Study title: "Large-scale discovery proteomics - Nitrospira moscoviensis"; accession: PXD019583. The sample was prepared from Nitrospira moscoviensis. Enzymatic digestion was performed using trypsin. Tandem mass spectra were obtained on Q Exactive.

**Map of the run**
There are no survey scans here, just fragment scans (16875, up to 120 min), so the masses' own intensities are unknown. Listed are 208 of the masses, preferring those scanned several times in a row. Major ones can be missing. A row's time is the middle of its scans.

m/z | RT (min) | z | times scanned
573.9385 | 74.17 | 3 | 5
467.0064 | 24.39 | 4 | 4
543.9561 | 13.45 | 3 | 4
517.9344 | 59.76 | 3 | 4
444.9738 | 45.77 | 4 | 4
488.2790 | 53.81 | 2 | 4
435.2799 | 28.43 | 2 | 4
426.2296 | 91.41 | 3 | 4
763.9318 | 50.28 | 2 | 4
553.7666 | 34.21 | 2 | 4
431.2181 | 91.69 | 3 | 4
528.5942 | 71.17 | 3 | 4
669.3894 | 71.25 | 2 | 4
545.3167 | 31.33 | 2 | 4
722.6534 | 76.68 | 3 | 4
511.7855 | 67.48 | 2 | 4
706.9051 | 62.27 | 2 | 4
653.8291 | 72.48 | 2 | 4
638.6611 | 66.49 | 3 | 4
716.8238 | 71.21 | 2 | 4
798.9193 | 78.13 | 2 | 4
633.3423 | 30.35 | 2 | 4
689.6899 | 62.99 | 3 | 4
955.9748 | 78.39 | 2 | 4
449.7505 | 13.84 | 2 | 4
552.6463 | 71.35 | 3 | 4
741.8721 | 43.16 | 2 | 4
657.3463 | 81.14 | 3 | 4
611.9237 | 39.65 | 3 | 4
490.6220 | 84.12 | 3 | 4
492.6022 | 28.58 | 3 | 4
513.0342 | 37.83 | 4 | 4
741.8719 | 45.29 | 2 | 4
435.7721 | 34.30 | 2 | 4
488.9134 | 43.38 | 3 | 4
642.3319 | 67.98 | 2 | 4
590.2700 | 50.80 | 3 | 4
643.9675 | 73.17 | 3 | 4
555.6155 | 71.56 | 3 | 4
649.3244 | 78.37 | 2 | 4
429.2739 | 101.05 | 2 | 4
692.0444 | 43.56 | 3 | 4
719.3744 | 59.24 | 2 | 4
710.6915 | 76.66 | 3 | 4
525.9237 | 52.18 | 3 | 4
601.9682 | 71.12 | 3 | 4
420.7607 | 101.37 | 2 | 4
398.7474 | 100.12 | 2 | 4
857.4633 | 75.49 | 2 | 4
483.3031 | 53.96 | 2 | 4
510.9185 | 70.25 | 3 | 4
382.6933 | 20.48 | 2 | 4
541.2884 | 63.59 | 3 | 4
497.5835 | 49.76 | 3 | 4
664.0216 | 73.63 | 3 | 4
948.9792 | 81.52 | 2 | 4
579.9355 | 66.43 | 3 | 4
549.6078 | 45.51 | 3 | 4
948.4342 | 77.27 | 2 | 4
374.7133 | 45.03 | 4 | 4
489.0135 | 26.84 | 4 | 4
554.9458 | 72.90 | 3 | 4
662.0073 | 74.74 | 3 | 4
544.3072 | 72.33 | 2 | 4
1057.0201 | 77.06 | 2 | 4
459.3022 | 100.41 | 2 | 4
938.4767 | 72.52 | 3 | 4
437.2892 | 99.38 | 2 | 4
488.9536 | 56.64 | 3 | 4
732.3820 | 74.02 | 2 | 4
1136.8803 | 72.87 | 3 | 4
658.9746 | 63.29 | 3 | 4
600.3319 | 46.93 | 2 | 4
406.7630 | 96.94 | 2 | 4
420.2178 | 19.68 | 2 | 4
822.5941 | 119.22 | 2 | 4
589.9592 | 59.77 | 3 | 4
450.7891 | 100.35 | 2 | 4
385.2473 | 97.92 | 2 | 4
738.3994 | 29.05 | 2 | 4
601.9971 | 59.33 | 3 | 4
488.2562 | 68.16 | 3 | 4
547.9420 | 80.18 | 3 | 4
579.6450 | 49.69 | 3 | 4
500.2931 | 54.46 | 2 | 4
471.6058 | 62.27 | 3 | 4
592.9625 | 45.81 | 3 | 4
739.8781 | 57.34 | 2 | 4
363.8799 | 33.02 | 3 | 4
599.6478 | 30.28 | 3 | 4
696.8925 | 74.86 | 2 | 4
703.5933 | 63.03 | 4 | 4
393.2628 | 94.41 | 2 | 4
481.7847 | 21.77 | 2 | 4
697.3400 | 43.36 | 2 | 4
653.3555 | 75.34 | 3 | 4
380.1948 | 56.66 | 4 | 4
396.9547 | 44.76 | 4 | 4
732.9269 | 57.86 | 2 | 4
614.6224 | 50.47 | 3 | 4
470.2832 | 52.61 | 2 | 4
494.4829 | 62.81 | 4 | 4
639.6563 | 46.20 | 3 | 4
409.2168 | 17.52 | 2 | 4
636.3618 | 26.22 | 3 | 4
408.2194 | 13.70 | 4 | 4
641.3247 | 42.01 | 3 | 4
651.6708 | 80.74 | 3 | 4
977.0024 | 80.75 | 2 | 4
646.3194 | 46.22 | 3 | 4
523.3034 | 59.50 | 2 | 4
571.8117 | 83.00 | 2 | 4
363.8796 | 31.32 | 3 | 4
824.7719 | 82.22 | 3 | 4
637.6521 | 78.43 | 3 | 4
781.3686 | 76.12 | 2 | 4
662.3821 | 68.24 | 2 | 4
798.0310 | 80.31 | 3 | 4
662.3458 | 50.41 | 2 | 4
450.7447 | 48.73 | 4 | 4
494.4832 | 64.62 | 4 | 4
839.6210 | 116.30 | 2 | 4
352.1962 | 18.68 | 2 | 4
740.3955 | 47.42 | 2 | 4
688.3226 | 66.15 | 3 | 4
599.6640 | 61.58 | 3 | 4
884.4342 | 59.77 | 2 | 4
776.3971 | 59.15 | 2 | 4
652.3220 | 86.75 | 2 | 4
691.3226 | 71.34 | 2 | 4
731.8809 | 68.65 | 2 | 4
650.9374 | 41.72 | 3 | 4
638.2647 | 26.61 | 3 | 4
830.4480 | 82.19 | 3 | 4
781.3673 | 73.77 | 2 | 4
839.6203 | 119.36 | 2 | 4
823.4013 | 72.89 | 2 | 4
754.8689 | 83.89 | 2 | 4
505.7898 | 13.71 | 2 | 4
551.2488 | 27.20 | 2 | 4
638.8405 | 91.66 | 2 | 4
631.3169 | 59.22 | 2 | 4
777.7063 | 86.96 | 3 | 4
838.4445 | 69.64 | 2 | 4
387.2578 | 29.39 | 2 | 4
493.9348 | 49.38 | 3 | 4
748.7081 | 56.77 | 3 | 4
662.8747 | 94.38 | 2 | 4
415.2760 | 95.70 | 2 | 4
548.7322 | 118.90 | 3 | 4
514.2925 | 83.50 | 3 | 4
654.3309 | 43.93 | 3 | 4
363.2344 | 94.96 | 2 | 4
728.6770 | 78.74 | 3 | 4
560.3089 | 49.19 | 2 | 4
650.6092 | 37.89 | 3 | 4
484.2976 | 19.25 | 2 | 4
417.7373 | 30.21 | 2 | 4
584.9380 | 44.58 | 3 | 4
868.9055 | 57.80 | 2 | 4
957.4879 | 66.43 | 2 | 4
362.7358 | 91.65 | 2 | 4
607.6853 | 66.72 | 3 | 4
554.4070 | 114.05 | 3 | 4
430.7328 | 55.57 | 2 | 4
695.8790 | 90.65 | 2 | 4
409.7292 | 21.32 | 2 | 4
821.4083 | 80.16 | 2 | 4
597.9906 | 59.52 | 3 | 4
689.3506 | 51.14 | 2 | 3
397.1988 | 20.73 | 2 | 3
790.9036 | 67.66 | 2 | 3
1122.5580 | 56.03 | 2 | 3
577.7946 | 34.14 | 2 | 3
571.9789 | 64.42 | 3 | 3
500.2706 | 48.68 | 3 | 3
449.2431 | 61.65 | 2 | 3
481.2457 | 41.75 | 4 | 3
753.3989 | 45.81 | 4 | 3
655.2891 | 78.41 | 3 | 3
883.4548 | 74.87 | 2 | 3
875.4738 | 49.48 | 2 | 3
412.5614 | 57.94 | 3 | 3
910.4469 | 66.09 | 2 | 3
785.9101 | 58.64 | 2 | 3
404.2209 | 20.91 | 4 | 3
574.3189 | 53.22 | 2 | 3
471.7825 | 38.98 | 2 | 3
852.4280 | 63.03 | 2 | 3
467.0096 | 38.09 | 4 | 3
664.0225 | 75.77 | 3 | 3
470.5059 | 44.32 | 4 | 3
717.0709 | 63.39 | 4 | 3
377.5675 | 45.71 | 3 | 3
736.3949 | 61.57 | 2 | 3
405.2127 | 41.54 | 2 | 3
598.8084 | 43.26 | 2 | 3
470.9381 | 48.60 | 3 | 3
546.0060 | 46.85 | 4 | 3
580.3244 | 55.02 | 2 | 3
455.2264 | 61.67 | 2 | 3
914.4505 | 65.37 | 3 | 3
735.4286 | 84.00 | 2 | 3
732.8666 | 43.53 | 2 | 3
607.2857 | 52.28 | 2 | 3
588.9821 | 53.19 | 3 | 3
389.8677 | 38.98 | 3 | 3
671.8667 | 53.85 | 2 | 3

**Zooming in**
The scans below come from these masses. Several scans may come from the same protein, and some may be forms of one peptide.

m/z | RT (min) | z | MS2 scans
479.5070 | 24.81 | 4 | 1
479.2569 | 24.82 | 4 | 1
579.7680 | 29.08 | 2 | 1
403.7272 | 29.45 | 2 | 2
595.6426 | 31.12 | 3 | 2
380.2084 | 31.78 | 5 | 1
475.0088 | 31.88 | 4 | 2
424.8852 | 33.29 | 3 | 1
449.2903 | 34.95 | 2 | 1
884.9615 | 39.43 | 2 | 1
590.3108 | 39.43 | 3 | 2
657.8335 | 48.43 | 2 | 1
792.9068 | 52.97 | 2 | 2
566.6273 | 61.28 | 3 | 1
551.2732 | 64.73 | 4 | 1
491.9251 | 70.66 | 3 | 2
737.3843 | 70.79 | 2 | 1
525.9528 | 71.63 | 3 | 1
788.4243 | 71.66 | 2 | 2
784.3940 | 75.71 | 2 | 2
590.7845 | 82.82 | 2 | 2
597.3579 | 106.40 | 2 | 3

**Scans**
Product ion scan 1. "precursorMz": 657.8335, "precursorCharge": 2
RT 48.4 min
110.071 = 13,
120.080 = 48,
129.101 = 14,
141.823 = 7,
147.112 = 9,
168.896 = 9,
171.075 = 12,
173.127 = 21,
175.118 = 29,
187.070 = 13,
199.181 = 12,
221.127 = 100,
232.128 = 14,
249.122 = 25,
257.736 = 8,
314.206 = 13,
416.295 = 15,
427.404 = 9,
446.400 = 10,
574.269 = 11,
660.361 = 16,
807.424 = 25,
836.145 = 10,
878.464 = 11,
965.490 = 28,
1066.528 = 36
Proposed peptide: TFTSAFEDIKR [near certain, 99%]
Annotated peaks: {"immonium F": 120.080, "y1": 175.118, "a2": 221.127, "b2": 249.122, "y3": 416.295, "y5": 660.361, "y6": 807.424, "y7": 878.464, "y8": 965.490, "y9": 1066.528}

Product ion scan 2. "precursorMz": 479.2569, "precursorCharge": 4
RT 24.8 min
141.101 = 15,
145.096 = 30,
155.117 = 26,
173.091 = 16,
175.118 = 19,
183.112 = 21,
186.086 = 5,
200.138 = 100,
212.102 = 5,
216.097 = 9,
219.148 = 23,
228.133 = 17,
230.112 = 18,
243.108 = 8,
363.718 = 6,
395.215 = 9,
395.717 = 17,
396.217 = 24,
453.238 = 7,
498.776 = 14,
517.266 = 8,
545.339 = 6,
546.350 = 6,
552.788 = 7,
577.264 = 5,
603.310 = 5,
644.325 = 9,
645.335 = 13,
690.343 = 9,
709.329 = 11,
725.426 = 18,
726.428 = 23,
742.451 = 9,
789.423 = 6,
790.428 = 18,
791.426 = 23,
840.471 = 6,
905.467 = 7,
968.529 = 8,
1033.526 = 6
Proposed peptide: KM[Oxidation]EATLLNPSEHGLTKK with an M+1 precursor [long shot, 35%]
Annotated peaks: {"y9^2": 498.776, "b5": 577.264, "b6": 690.343}

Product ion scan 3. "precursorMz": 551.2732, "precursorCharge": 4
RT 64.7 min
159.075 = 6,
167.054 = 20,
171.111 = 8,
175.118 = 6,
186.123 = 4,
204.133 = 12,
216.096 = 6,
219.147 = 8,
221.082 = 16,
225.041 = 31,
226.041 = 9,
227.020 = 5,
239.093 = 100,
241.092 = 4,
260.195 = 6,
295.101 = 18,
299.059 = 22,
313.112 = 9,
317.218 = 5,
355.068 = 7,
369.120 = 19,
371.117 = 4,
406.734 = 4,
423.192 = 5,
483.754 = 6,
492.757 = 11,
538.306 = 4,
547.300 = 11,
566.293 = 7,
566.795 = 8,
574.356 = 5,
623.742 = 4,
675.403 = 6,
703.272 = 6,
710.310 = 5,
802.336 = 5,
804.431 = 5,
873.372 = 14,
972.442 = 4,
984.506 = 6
Proposed peptide: GLAEHSDYVVFN[Deamidated]GHTGSLLGK [very likely, 90%]
Annotated peaks: {"b2": 171.111, "y2-H2O": 186.123, "y2": 204.133, "y3": 317.218, "y8^2": 406.734, "y10-H2O^2": 483.754, "y10^2": 492.757, "y11^2": 566.293, "y11^2 13C": 566.795, "y6": 574.356, "y7": 675.403, "b7": 710.310, "b8": 873.372, "b9": 972.442, "y10": 984.506}

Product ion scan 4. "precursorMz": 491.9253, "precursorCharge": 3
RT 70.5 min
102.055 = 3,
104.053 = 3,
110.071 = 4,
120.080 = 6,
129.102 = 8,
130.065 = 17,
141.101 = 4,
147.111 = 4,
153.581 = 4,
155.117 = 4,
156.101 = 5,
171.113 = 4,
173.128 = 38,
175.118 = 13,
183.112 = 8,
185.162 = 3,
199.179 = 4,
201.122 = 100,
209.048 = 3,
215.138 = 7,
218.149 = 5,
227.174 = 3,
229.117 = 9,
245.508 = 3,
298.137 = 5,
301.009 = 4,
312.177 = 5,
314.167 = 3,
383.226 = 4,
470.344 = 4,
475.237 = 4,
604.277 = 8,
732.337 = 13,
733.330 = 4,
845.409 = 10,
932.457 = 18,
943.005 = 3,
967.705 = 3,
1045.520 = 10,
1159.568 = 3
Proposed peptide: DLSILSLQEYHR [near certain, 99%]
Annotated peaks: {"immonium E": 102.055, "immonium H": 110.071, "y1": 175.118, "int(IL-CO)": 199.179, "a2": 201.122, "int(IL)": 227.174, "b2": 229.117, "b3-H2O": 298.137, "y2": 312.177, "y3": 475.237, "y4": 604.277, "y5": 732.337, "y6": 845.409, "y7": 932.457, "y8": 1045.520}

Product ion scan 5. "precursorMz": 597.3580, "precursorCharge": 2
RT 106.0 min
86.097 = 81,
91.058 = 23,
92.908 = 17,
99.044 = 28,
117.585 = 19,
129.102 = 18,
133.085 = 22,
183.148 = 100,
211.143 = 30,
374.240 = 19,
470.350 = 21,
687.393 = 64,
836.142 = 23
Proposed peptide: KQAAPRAPGGLK [toss-up, 60%]
Annotated peaks: {"immonium L/I": 86.097, "y1-H2O": 129.102, "y4": 374.240}

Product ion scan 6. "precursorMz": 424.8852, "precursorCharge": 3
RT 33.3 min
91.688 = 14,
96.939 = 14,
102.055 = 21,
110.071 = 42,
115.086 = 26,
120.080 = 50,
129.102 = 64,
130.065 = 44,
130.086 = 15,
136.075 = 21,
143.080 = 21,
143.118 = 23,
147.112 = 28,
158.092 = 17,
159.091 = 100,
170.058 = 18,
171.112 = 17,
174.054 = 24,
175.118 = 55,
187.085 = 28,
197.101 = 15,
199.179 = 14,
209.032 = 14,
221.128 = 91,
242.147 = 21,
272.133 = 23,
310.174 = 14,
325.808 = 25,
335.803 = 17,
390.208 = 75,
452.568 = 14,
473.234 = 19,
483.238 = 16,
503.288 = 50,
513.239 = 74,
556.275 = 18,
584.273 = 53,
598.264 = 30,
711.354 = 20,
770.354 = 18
Proposed peptide: GRPSDAWLTNR [near certain, 99%]
Annotated peaks: {"y1-NH3": 158.092, "immonium W": 159.091, "y1": 175.118, "b2-NH3": 197.101, "y2-NH3": 272.133, "y3": 390.208, "y4": 503.288, "b5": 513.239, "b6": 584.273, "b7": 770.354}

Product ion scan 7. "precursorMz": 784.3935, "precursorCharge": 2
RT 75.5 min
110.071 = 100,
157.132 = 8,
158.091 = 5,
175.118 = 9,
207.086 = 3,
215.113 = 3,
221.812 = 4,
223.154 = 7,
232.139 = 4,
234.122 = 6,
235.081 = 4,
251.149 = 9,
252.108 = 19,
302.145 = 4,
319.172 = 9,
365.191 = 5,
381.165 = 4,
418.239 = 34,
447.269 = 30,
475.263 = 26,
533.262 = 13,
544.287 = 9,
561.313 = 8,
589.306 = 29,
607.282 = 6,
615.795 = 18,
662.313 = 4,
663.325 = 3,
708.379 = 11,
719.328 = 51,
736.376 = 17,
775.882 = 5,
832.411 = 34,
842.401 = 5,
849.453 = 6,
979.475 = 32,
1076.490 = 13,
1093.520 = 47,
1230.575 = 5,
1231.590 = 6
Proposed peptide: [Gln->pyro-Glu]-QILHNFIGEDVSGR [near certain, 99%]
Annotated peaks: {"immonium H": 110.071, "y1-NH3": 158.091, "y1": 175.118, "y2-NH3": 215.113, "int(LH-CO)": 223.154, "y2": 232.139, "int(LH)": 251.149, "int(HN)": 252.108, "y3-NH3": 302.145, "y3": 319.172, "int(LHN)": 365.191, "y4": 418.239, "a4": 447.269, "b4": 475.263, "y5": 533.262, "a5": 561.313, "b5": 589.306, "y11-NH3^2": 607.282, "y11^2": 615.795, "y6": 662.313, "y12-H2O^2": 663.325, "a6": 708.379, "y7": 719.328, "b6": 736.376, "precursor-NH3^2": 775.882, "y8": 832.411, "b7": 849.453, "y9": 979.475, "y10-NH3": 1076.490, "y10": 1093.520, "y11": 1230.575, "b11-H2O": 1231.590}

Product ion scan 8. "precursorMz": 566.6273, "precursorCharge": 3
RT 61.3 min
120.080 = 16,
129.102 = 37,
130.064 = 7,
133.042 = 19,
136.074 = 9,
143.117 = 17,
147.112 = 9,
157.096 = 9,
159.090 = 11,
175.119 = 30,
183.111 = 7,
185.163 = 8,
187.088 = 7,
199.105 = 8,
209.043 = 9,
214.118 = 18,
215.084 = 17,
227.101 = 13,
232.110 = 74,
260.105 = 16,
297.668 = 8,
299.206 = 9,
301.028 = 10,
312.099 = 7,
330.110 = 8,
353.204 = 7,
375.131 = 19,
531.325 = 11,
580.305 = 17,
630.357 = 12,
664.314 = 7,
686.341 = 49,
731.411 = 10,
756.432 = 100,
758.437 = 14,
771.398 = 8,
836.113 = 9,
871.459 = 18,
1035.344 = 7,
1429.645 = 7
Proposed peptide: GVGIPDC[Carbamidomethyl]IRDGALAAGR [very likely, 90%]
Annotated peaks: {"a2": 129.102, "immonium C(cam)": 133.042, "b2": 157.096, "y1": 175.119, "b3": 214.118, "y11^2": 580.305, "y13^2": 686.341, "y15^2": 771.398}

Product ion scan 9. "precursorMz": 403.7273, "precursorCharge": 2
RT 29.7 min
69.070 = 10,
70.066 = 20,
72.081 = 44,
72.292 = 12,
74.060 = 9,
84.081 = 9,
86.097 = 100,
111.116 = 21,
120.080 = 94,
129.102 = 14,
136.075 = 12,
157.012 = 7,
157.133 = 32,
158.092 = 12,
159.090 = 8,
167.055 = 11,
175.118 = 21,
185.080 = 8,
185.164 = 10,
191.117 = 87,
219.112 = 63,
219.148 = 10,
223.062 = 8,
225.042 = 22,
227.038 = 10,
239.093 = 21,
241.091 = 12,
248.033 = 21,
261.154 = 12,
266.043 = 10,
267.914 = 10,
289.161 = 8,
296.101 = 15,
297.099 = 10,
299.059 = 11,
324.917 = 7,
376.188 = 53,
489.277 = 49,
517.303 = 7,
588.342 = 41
Proposed peptide: AFVLSGGR [near certain, 99%]
Annotated peaks: {"immonium V": 72.081, "immonium L/I": 86.097, "immonium F": 120.080, "y1-NH3": 158.092, "y1": 175.118, "a2": 191.117, "b2": 219.112, "y3": 289.161, "y4": 376.188, "y5": 489.277, "y6": 588.342}

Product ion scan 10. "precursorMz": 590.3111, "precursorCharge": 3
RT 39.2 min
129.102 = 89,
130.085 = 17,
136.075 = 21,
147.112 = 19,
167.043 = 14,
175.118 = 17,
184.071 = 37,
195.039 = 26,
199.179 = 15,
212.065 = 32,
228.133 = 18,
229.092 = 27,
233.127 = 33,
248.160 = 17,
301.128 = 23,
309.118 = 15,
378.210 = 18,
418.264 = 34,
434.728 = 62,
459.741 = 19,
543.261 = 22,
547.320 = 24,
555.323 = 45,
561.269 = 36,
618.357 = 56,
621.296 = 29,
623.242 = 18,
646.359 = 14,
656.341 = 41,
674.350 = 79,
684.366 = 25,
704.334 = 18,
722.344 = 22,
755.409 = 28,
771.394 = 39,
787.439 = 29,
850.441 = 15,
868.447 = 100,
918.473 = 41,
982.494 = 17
Proposed peptide: KMEATLLNPSEHGLTK [near certain, 99%]
Annotated peaks: {"y1-H2O": 129.102, "y1-NH3": 130.085, "y1": 147.112, "int(LN)": 228.133, "y2": 248.160, "y4": 418.264, "y8^2": 434.728, "b5-H2O": 543.261, "y5": 555.323, "b5": 561.269, "int(PSEHGL)": 621.296, "y12-H2O^2": 646.359, "b6-H2O": 656.341, "b6": 674.350, "y6": 684.366, "y7": 771.394, "b7": 787.439, "y8-H2O": 850.441, "y8": 868.447, "y9": 982.494}

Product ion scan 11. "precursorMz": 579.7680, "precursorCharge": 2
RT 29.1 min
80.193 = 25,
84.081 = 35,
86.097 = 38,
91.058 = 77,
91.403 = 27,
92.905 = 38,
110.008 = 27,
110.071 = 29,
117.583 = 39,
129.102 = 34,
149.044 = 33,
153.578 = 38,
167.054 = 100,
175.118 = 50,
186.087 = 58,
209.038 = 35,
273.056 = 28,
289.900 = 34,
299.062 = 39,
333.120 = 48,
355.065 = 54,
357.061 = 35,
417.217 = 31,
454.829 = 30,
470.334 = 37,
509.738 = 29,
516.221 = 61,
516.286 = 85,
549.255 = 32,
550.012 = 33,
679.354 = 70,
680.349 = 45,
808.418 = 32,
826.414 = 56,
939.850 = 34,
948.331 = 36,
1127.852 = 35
Proposed peptide: ANM[Oxidation]FYVNQR [near certain, 99%]
Annotated peaks: {"y1": 175.118, "b2": 186.087, "b3": 333.120, "y3": 417.217, "y4": 516.286, "y5": 679.354, "y6": 826.414}

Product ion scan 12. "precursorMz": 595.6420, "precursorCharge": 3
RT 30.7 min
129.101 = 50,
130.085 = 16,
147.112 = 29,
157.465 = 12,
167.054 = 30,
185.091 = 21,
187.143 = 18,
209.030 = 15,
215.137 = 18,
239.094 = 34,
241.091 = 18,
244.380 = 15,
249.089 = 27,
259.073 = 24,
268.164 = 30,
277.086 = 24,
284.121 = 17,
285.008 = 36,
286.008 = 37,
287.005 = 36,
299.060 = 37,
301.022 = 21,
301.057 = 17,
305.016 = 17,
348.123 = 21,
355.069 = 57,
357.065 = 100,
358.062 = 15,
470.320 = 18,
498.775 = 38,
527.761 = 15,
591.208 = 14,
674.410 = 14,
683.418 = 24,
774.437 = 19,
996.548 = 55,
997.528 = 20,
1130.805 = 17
Proposed peptide: M[Oxidation]EATLLNPSEHGLTKK [very likely, 90%]
Annotated peaks: {"y1-H2O": 129.101, "y1-NH3": 130.085, "y1": 147.112, "a2": 249.089, "b2-H2O": 259.073, "b2": 277.086, "b3": 348.123, "y9^2": 498.775, "y6": 683.418, "y9": 996.548}

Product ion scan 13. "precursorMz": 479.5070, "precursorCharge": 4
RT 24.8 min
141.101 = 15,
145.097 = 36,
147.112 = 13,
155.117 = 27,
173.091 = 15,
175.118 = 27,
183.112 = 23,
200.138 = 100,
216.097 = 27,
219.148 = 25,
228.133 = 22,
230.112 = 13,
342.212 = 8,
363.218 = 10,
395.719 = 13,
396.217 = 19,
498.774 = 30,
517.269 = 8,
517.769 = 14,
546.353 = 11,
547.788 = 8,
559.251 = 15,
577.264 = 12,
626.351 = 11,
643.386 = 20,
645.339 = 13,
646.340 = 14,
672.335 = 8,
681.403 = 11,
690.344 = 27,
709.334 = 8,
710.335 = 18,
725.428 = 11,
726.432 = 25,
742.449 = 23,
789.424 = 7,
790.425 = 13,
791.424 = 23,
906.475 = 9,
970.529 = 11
Proposed peptide: KM[Oxidation]EATLLNPSEHGLTKK with an M+2 precursor [very likely, 85%]
Annotated peaks: {"y1": 147.112, "y6^2": 342.212, "y9^2": 498.774, "y5": 546.353, "b5-H2O": 559.251, "b5": 577.264, "b6-CH4SO": 626.351, "b6-H2O": 672.335, "b6": 690.344}

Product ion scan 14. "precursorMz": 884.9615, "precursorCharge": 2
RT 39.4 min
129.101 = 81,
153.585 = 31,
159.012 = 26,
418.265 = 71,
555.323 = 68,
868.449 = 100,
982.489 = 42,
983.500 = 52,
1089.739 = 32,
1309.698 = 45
The same neutral mass as scan 10, in a different charge state and at about the same time. The peaks in common include that scan's y4, y5, y8 and y9.
Proposed peptide: KMEATLLNPSEHGLTK [very likely, 90%]
Annotated peaks: {"y1-H2O": 129.101, "y4": 418.265, "y5": 555.323, "y8": 868.449, "y9": 982.489, "y12": 1309.698}

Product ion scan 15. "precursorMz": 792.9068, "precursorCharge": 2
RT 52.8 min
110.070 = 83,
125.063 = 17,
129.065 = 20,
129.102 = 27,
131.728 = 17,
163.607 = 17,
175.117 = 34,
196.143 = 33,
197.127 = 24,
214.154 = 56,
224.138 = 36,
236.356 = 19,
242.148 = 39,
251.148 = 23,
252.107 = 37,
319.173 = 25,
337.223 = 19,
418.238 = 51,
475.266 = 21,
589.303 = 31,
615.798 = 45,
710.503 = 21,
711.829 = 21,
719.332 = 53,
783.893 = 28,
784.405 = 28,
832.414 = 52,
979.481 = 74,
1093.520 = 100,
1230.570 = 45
Relative to scan 7, this peptide measures about 17.03 Da heavier. The peaks in common include scan 7's y3, y4, y7, y8, y9, y10, y11 and y11^2.
Proposed peptide: QILHNFIGEDVSGR [near certain, 99%]
Annotated peaks: {"immonium H": 110.070, "y1": 175.117, "a2": 214.154, "b2-H2O": 224.138, "b2": 242.148, "int(LH)": 251.148, "int(HN)": 252.107, "y3": 319.173, "b3-H2O": 337.223, "y4": 418.238, "b4-NH3": 475.266, "b5-NH3": 589.303, "y11^2": 615.798, "y7": 719.332, "precursor-H2O^2": 783.893, "precursor-NH3^2": 784.405, "y8": 832.414, "y9": 979.481, "y10": 1093.520, "y11": 1230.570}

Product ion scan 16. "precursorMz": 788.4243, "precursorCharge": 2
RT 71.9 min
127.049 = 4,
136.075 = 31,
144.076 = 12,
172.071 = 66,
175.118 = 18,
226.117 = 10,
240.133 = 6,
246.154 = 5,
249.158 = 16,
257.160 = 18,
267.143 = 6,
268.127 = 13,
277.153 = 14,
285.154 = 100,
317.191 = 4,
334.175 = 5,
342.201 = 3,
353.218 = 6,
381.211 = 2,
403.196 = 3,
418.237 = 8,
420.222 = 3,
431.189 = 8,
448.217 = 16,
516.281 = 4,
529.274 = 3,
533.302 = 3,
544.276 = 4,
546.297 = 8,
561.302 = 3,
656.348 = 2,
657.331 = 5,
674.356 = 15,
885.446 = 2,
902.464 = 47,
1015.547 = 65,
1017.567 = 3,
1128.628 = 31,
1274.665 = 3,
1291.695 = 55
Proposed peptide: NGIYIIDLQQTAAR [near certain, 99%]
Annotated peaks: {"immonium Y": 136.075, "a2": 144.076, "b2": 172.071, "y1": 175.118, "y2": 246.154, "int(IY-CO)": 249.158, "a3": 257.160, "b3-H2O": 267.143, "b3-NH3": 268.127, "int(IY)": 277.153, "b3": 285.154, "y3": 317.191, "int(GIY)": 334.175, "int(IID)": 342.201, "y4": 418.237, "a4": 420.222, "b4-NH3": 431.189, "b4": 448.217, "y5-NH3": 529.274, "a5": 533.302, "b5-NH3": 544.276, "y5": 546.297, "b5": 561.302, "y6-H2O": 656.348, "y6-NH3": 657.331, "y6": 674.356, "y8-NH3": 885.446, "y8": 902.464, "y9": 1015.547, "y10": 1128.628, "y11-NH3": 1274.665, "y11": 1291.695}

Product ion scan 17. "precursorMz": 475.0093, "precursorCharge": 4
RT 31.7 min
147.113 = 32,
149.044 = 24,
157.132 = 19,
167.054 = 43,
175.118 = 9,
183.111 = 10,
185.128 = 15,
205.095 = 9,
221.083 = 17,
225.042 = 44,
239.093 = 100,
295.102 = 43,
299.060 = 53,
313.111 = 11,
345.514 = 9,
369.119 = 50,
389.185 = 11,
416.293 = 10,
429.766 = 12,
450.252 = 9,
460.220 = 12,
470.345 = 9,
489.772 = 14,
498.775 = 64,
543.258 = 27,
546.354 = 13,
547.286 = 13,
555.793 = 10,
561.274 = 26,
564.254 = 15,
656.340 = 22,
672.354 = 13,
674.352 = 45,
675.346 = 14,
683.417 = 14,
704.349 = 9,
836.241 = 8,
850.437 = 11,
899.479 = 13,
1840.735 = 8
Compared with scan 10, this peptide measures about 128.10 Da heavier. Shared peaks include scan 10's b5, b6 and y1. Moved by the same mass, divided by the ion's charge: that scan's y4 to 546.354 (y5 here), y5 to 683.417 (y6 here), y7 to 899.479 (y8 here), y8^2 to 498.775 (y9^2 here).
Proposed peptide: KMEATLLNPSEHGLTKK [near certain, 99%]
Annotated peaks: {"y1": 147.113, "b3": 389.185, "y8^2": 450.252, "b4": 460.220, "y9-H2O^2": 489.772, "y9^2": 498.775, "b5-H2O": 543.258, "y5": 546.354, "y10-NH3^2": 547.286, "y10^2": 555.793, "b5": 561.274, "b6-H2O": 656.340, "b6": 674.352, "y6": 683.417, "y8": 899.479}

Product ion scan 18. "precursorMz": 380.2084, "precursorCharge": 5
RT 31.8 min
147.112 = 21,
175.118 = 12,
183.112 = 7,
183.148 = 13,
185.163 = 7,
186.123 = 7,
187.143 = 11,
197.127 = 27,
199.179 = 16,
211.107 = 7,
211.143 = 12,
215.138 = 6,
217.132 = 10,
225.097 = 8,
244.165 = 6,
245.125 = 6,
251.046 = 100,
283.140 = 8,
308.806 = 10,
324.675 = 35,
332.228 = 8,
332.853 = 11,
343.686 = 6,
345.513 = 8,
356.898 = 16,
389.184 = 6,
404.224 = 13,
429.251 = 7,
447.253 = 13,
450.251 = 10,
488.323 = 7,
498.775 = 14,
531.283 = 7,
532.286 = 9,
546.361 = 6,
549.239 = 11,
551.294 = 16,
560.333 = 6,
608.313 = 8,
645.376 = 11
Same neutral mass as scan 17, in a different charge state and at about the same time. Shared peaks include scan 17's b3, y1, y5, y8^2 and y9^2.
Proposed peptide: KMEATLLNPSEHGLTKK [very likely, 90%]
Annotated peaks: {"y1": 147.112, "y9^3": 332.853, "b3": 389.184, "y8^2": 450.251, "y9^2": 498.775, "y5": 546.361}

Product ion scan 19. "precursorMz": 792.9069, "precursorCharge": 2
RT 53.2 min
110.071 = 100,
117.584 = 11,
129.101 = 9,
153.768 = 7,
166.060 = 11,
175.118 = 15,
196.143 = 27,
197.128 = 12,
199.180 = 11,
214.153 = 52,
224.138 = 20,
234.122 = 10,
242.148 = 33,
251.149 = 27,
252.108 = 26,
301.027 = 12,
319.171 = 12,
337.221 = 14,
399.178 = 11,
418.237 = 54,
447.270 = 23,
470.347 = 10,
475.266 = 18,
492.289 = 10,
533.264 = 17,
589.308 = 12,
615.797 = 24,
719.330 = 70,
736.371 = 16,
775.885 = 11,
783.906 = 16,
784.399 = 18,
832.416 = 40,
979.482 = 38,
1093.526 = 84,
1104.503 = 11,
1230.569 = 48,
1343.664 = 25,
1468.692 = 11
The same precursor as scan 15 and at about the same time. The peaks in common include that scan's y3, y4, y7, y8, y9, y10, y11 and y11^2.
Proposed peptide: QILHNFIGEDVSGR [near certain, 99%]
Annotated peaks: {"immonium H": 110.071, "y1": 175.118, "a2": 214.153, "b2-H2O": 224.138, "b2": 242.148, "int(LH)": 251.149, "int(HN)": 252.108, "y3": 319.171, "b3-H2O": 337.221, "int(HNF)": 399.178, "y4": 418.237, "b4-NH3": 475.266, "b4": 492.289, "y5": 533.264, "b5-NH3": 589.308, "y11^2": 615.797, "y7": 719.330, "b6-NH3": 736.371, "precursor-H2O^2": 783.906, "precursor-NH3^2": 784.399, "y8": 832.416, "y9": 979.482, "y10": 1093.526, "y11": 1230.569, "y12": 1343.664}

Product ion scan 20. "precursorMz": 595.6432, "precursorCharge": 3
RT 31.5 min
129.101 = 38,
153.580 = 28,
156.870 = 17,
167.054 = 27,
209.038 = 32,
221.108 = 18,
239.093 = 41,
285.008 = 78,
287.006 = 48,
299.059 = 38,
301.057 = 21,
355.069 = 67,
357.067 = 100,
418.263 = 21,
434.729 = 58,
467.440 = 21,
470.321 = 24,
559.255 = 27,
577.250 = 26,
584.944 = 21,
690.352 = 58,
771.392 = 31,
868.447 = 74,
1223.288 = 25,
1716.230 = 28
Against scan 10, this peptide measures about 16.00 Da heavier. The peaks in common include scan 10's y4, y7, y8 and y8^2. Shifted by that mass: scan 10's b6 to 690.352.
Proposed peptide: KM[Oxidation]EATLLNPSEHGLTK [very likely, 90%]
Annotated peaks: {"y1-H2O": 129.101, "y4": 418.263, "y8^2": 434.729, "b5-H2O": 559.255, "b6": 690.352, "y7": 771.392, "y8": 868.447}

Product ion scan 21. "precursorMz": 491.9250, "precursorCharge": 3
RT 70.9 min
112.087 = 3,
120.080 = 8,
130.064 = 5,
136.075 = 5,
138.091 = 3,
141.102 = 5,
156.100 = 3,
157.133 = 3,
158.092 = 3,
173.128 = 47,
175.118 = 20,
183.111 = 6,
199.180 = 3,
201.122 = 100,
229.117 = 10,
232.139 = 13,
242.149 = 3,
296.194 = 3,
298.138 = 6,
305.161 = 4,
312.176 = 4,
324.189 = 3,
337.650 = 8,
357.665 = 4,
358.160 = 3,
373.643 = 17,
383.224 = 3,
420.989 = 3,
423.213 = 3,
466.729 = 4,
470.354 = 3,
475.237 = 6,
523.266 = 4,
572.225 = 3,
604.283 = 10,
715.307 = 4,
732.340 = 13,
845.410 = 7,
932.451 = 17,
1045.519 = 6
Same precursor as scan 4 and at about the same time. Shared peaks include scan 4's b2, y1, y2, y3, y4, y5, y6 and y7.
Proposed peptide: DLSILSLQEYHR [near certain, 99%]
Annotated peaks: {"immonium R-NH3": 112.087, "immonium Y": 136.075, "y1-NH3": 158.092, "y1": 175.118, "a2": 201.122, "b2": 229.117, "int(LQ)": 242.149, "b3-H2O": 298.138, "y2": 312.176, "y5-H2O^2": 357.665, "y5-NH3^2": 358.160, "y6^2": 423.213, "y7^2": 466.729, "y3": 475.237, "y8^2": 523.266, "y4": 604.283, "y5-NH3": 715.307, "y5": 732.340, "y6": 845.410, "y7": 932.451}

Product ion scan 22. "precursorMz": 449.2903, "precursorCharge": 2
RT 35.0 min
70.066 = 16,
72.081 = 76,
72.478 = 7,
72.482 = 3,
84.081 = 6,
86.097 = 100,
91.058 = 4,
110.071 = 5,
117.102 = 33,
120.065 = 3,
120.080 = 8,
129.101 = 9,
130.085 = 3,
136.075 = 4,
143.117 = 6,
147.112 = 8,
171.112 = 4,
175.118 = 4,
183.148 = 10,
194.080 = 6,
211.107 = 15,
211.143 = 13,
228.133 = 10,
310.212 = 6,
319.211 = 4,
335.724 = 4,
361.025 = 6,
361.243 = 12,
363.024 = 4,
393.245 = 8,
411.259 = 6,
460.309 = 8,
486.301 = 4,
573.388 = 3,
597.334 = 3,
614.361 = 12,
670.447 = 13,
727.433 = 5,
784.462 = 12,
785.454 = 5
Proposed peptide: VQPIVTLK [near certain, 99%]
Annotated peaks: {"immonium P": 70.066, "immonium V": 72.081, "immonium K-NH3": 84.081, "immonium L/I": 86.097, "y1-H2O": 129.101, "y1-NH3": 130.085, "y1": 147.112, "int(PI-CO)": 183.148, "b2-NH3": 211.107, "int(PI)": 211.143, "b2": 228.133, "int(PIV)": 310.212, "y6^2": 335.724, "y3": 361.243, "int(PIVT)": 411.259, "y4": 460.309, "y6": 670.447}

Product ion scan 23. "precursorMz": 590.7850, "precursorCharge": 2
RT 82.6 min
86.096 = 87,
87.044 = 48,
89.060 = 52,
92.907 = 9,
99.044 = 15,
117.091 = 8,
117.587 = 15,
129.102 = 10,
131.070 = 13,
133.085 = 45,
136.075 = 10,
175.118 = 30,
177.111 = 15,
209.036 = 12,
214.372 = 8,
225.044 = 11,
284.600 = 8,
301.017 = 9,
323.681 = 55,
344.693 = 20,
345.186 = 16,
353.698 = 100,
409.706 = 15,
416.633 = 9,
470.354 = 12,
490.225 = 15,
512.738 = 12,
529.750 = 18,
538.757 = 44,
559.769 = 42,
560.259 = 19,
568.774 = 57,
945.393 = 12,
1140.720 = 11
Proposed peptide: no reliable match

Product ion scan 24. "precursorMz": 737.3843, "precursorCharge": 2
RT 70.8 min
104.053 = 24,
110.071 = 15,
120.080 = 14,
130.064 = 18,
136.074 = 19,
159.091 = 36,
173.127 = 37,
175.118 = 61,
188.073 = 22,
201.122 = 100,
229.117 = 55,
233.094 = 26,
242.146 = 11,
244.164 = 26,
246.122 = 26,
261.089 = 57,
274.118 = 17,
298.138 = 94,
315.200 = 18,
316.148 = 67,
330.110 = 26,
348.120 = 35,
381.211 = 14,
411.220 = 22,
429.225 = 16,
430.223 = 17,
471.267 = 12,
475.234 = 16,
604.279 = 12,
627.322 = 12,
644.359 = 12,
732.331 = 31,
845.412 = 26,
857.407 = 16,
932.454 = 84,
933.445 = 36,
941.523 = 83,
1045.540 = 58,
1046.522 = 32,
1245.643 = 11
Same neutral mass as scan 4, at another charge and at about the same time. The peaks in common include that scan's b2, y1, y3, y4, y5, y6, y7 and y8.
Proposed peptide: DLSILSLQEYHR [near certain, 99%]
Annotated peaks: {"immonium H": 110.071, "immonium Y": 136.074, "y1": 175.118, "a2": 201.122, "b2": 229.117, "int(LQ)": 242.146, "b3-H2O": 298.138, "b3": 316.148, "b4-H2O": 411.220, "b4": 429.225, "y3": 475.234, "y4": 604.279, "y5": 732.331, "y6": 845.412, "y7": 932.454, "y8": 1045.540, "y10": 1245.643}
Probable co-eluting peptide: MESWPTVTLDAPK, 2+, precursor 737.86. Ions: y2 244.164, b2 261.089, y3 315.200, b3 348.120, y4 430.223, y6 644.359, y9 941.523

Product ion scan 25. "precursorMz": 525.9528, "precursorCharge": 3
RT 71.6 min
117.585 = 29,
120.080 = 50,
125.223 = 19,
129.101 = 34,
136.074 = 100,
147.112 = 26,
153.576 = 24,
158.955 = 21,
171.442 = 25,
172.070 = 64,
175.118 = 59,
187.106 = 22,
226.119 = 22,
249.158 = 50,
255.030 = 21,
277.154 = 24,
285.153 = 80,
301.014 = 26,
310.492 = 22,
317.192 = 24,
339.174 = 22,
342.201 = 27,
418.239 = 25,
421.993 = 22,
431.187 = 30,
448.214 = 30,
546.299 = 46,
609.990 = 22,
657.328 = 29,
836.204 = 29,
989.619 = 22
Same neutral mass as scan 16, at another charge and at about the same time. Recurring here: scan 16's b2, b3, b4, y1, y3, y4 and y5.
Proposed peptide: NGIYIIDLQQTAAR [near certain, 99%]
Annotated peaks: {"immonium Y": 136.074, "b2": 172.070, "y1": 175.118, "int(IY-CO)": 249.158, "int(IY)": 277.154, "b3": 285.153, "y3": 317.192, "int(IID)": 342.201, "y4": 418.239, "b4-NH3": 431.187, "b4": 448.214, "y5": 546.299, "y6-NH3": 657.328}

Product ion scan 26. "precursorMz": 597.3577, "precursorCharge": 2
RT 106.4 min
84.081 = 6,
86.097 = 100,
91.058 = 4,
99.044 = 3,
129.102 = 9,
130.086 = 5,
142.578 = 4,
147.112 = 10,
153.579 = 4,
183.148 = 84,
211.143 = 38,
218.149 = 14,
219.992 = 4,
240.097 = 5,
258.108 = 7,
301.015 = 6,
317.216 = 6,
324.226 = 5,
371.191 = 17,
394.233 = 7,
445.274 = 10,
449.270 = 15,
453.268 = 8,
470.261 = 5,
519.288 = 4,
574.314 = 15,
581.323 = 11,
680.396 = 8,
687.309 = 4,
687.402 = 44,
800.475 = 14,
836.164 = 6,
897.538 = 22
Proposed peptide: no peptide assigned

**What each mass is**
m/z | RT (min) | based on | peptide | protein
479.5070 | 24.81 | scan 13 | KM[Oxidation]EATLLNPSEHGLTKK with an M+2 precursor | rpsB
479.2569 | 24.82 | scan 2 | KM[Oxidation]EATLLNPSEHGLTKK with an M+1 precursor (only a guess) | rpsB, if the peptide is right
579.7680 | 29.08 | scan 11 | ANM[Oxidation]FYVNQR | rpsB
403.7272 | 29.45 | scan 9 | AFVLSGGR | hemY
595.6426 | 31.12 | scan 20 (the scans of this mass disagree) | KM[Oxidation]EATLLNPSEHGLTK | rpsB
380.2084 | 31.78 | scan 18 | KMEATLLNPSEHGLTKK | rpsB
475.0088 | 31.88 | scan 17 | KMEATLLNPSEHGLTKK | rpsB
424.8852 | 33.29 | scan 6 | GRPSDAWLTNR | Putative Transposon Tn7 transposition protein TnsB (A0A0K2GJK8)
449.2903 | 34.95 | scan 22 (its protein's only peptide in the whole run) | VQPIVTLK | SHOCT domain-containing protein (A0A0K2G8D0) (rests on one peptide)
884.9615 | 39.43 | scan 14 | KMEATLLNPSEHGLTK | rpsB
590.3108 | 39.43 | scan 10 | KMEATLLNPSEHGLTK | rpsB
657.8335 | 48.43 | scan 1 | TFTSAFEDIKR | Putative Transposon Tn7 transposition protein TnsB (A0A0K2GJK8)
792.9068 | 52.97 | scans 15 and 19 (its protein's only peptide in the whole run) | QILHNFIGEDVSGR | Uncharacterized protein (A0A0K2GDC5) (rests on one peptide)
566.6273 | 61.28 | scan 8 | GVGIPDC[Carbamidomethyl]IRDGALAAGR | hemY
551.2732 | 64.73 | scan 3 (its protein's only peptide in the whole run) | GLAEHSDYVVFN[Deamidated]GHTGSLLGK | Cu-NIR (A0A0K2G7F6) (rests on one peptide)
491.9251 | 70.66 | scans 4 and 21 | DLSILSLQEYHR | carB
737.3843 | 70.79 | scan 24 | DLSILSLQEYHR | carB
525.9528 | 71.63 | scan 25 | NGIYIIDLQQTAAR | rpsB
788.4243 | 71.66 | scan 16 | NGIYIIDLQQTAAR | rpsB
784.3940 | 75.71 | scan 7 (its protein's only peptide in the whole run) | [Gln->pyro-Glu]-QILHNFIGEDVSGR | Uncharacterized protein (A0A0K2GDC5) (rests on one peptide)
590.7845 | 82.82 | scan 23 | no label | -
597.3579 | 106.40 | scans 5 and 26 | KQAAPRAPGGLK (uncertain) | hemY, if the peptide is right

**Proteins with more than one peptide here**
- Scans 1 and 6: 2 peptides of Putative Transposon Tn7 transposition protein TnsB (NITMOv2_0119, A0A0K2GJK8). These scans cover residues 173-183 and 212-222 of its 729 residues.
- Scans 8 and 9: 2 peptides of Coproporphyrinogen III oxidase (hemY, A0A0K2G9A8). These scans cover residues 96-103 and 456-472 of its 483 residues. Scan 5 may belong here too.
- Scans 10, 11, 12, 13, 14, 16, 17, 18, 20 and 25: 5 peptides of Small ribosomal subunit protein uS2 (rpsB, A0A0K2GB56). These scans cover residues 36-49, 87-95 and 116-132 of its 257 residues. Scan 2 may belong here too.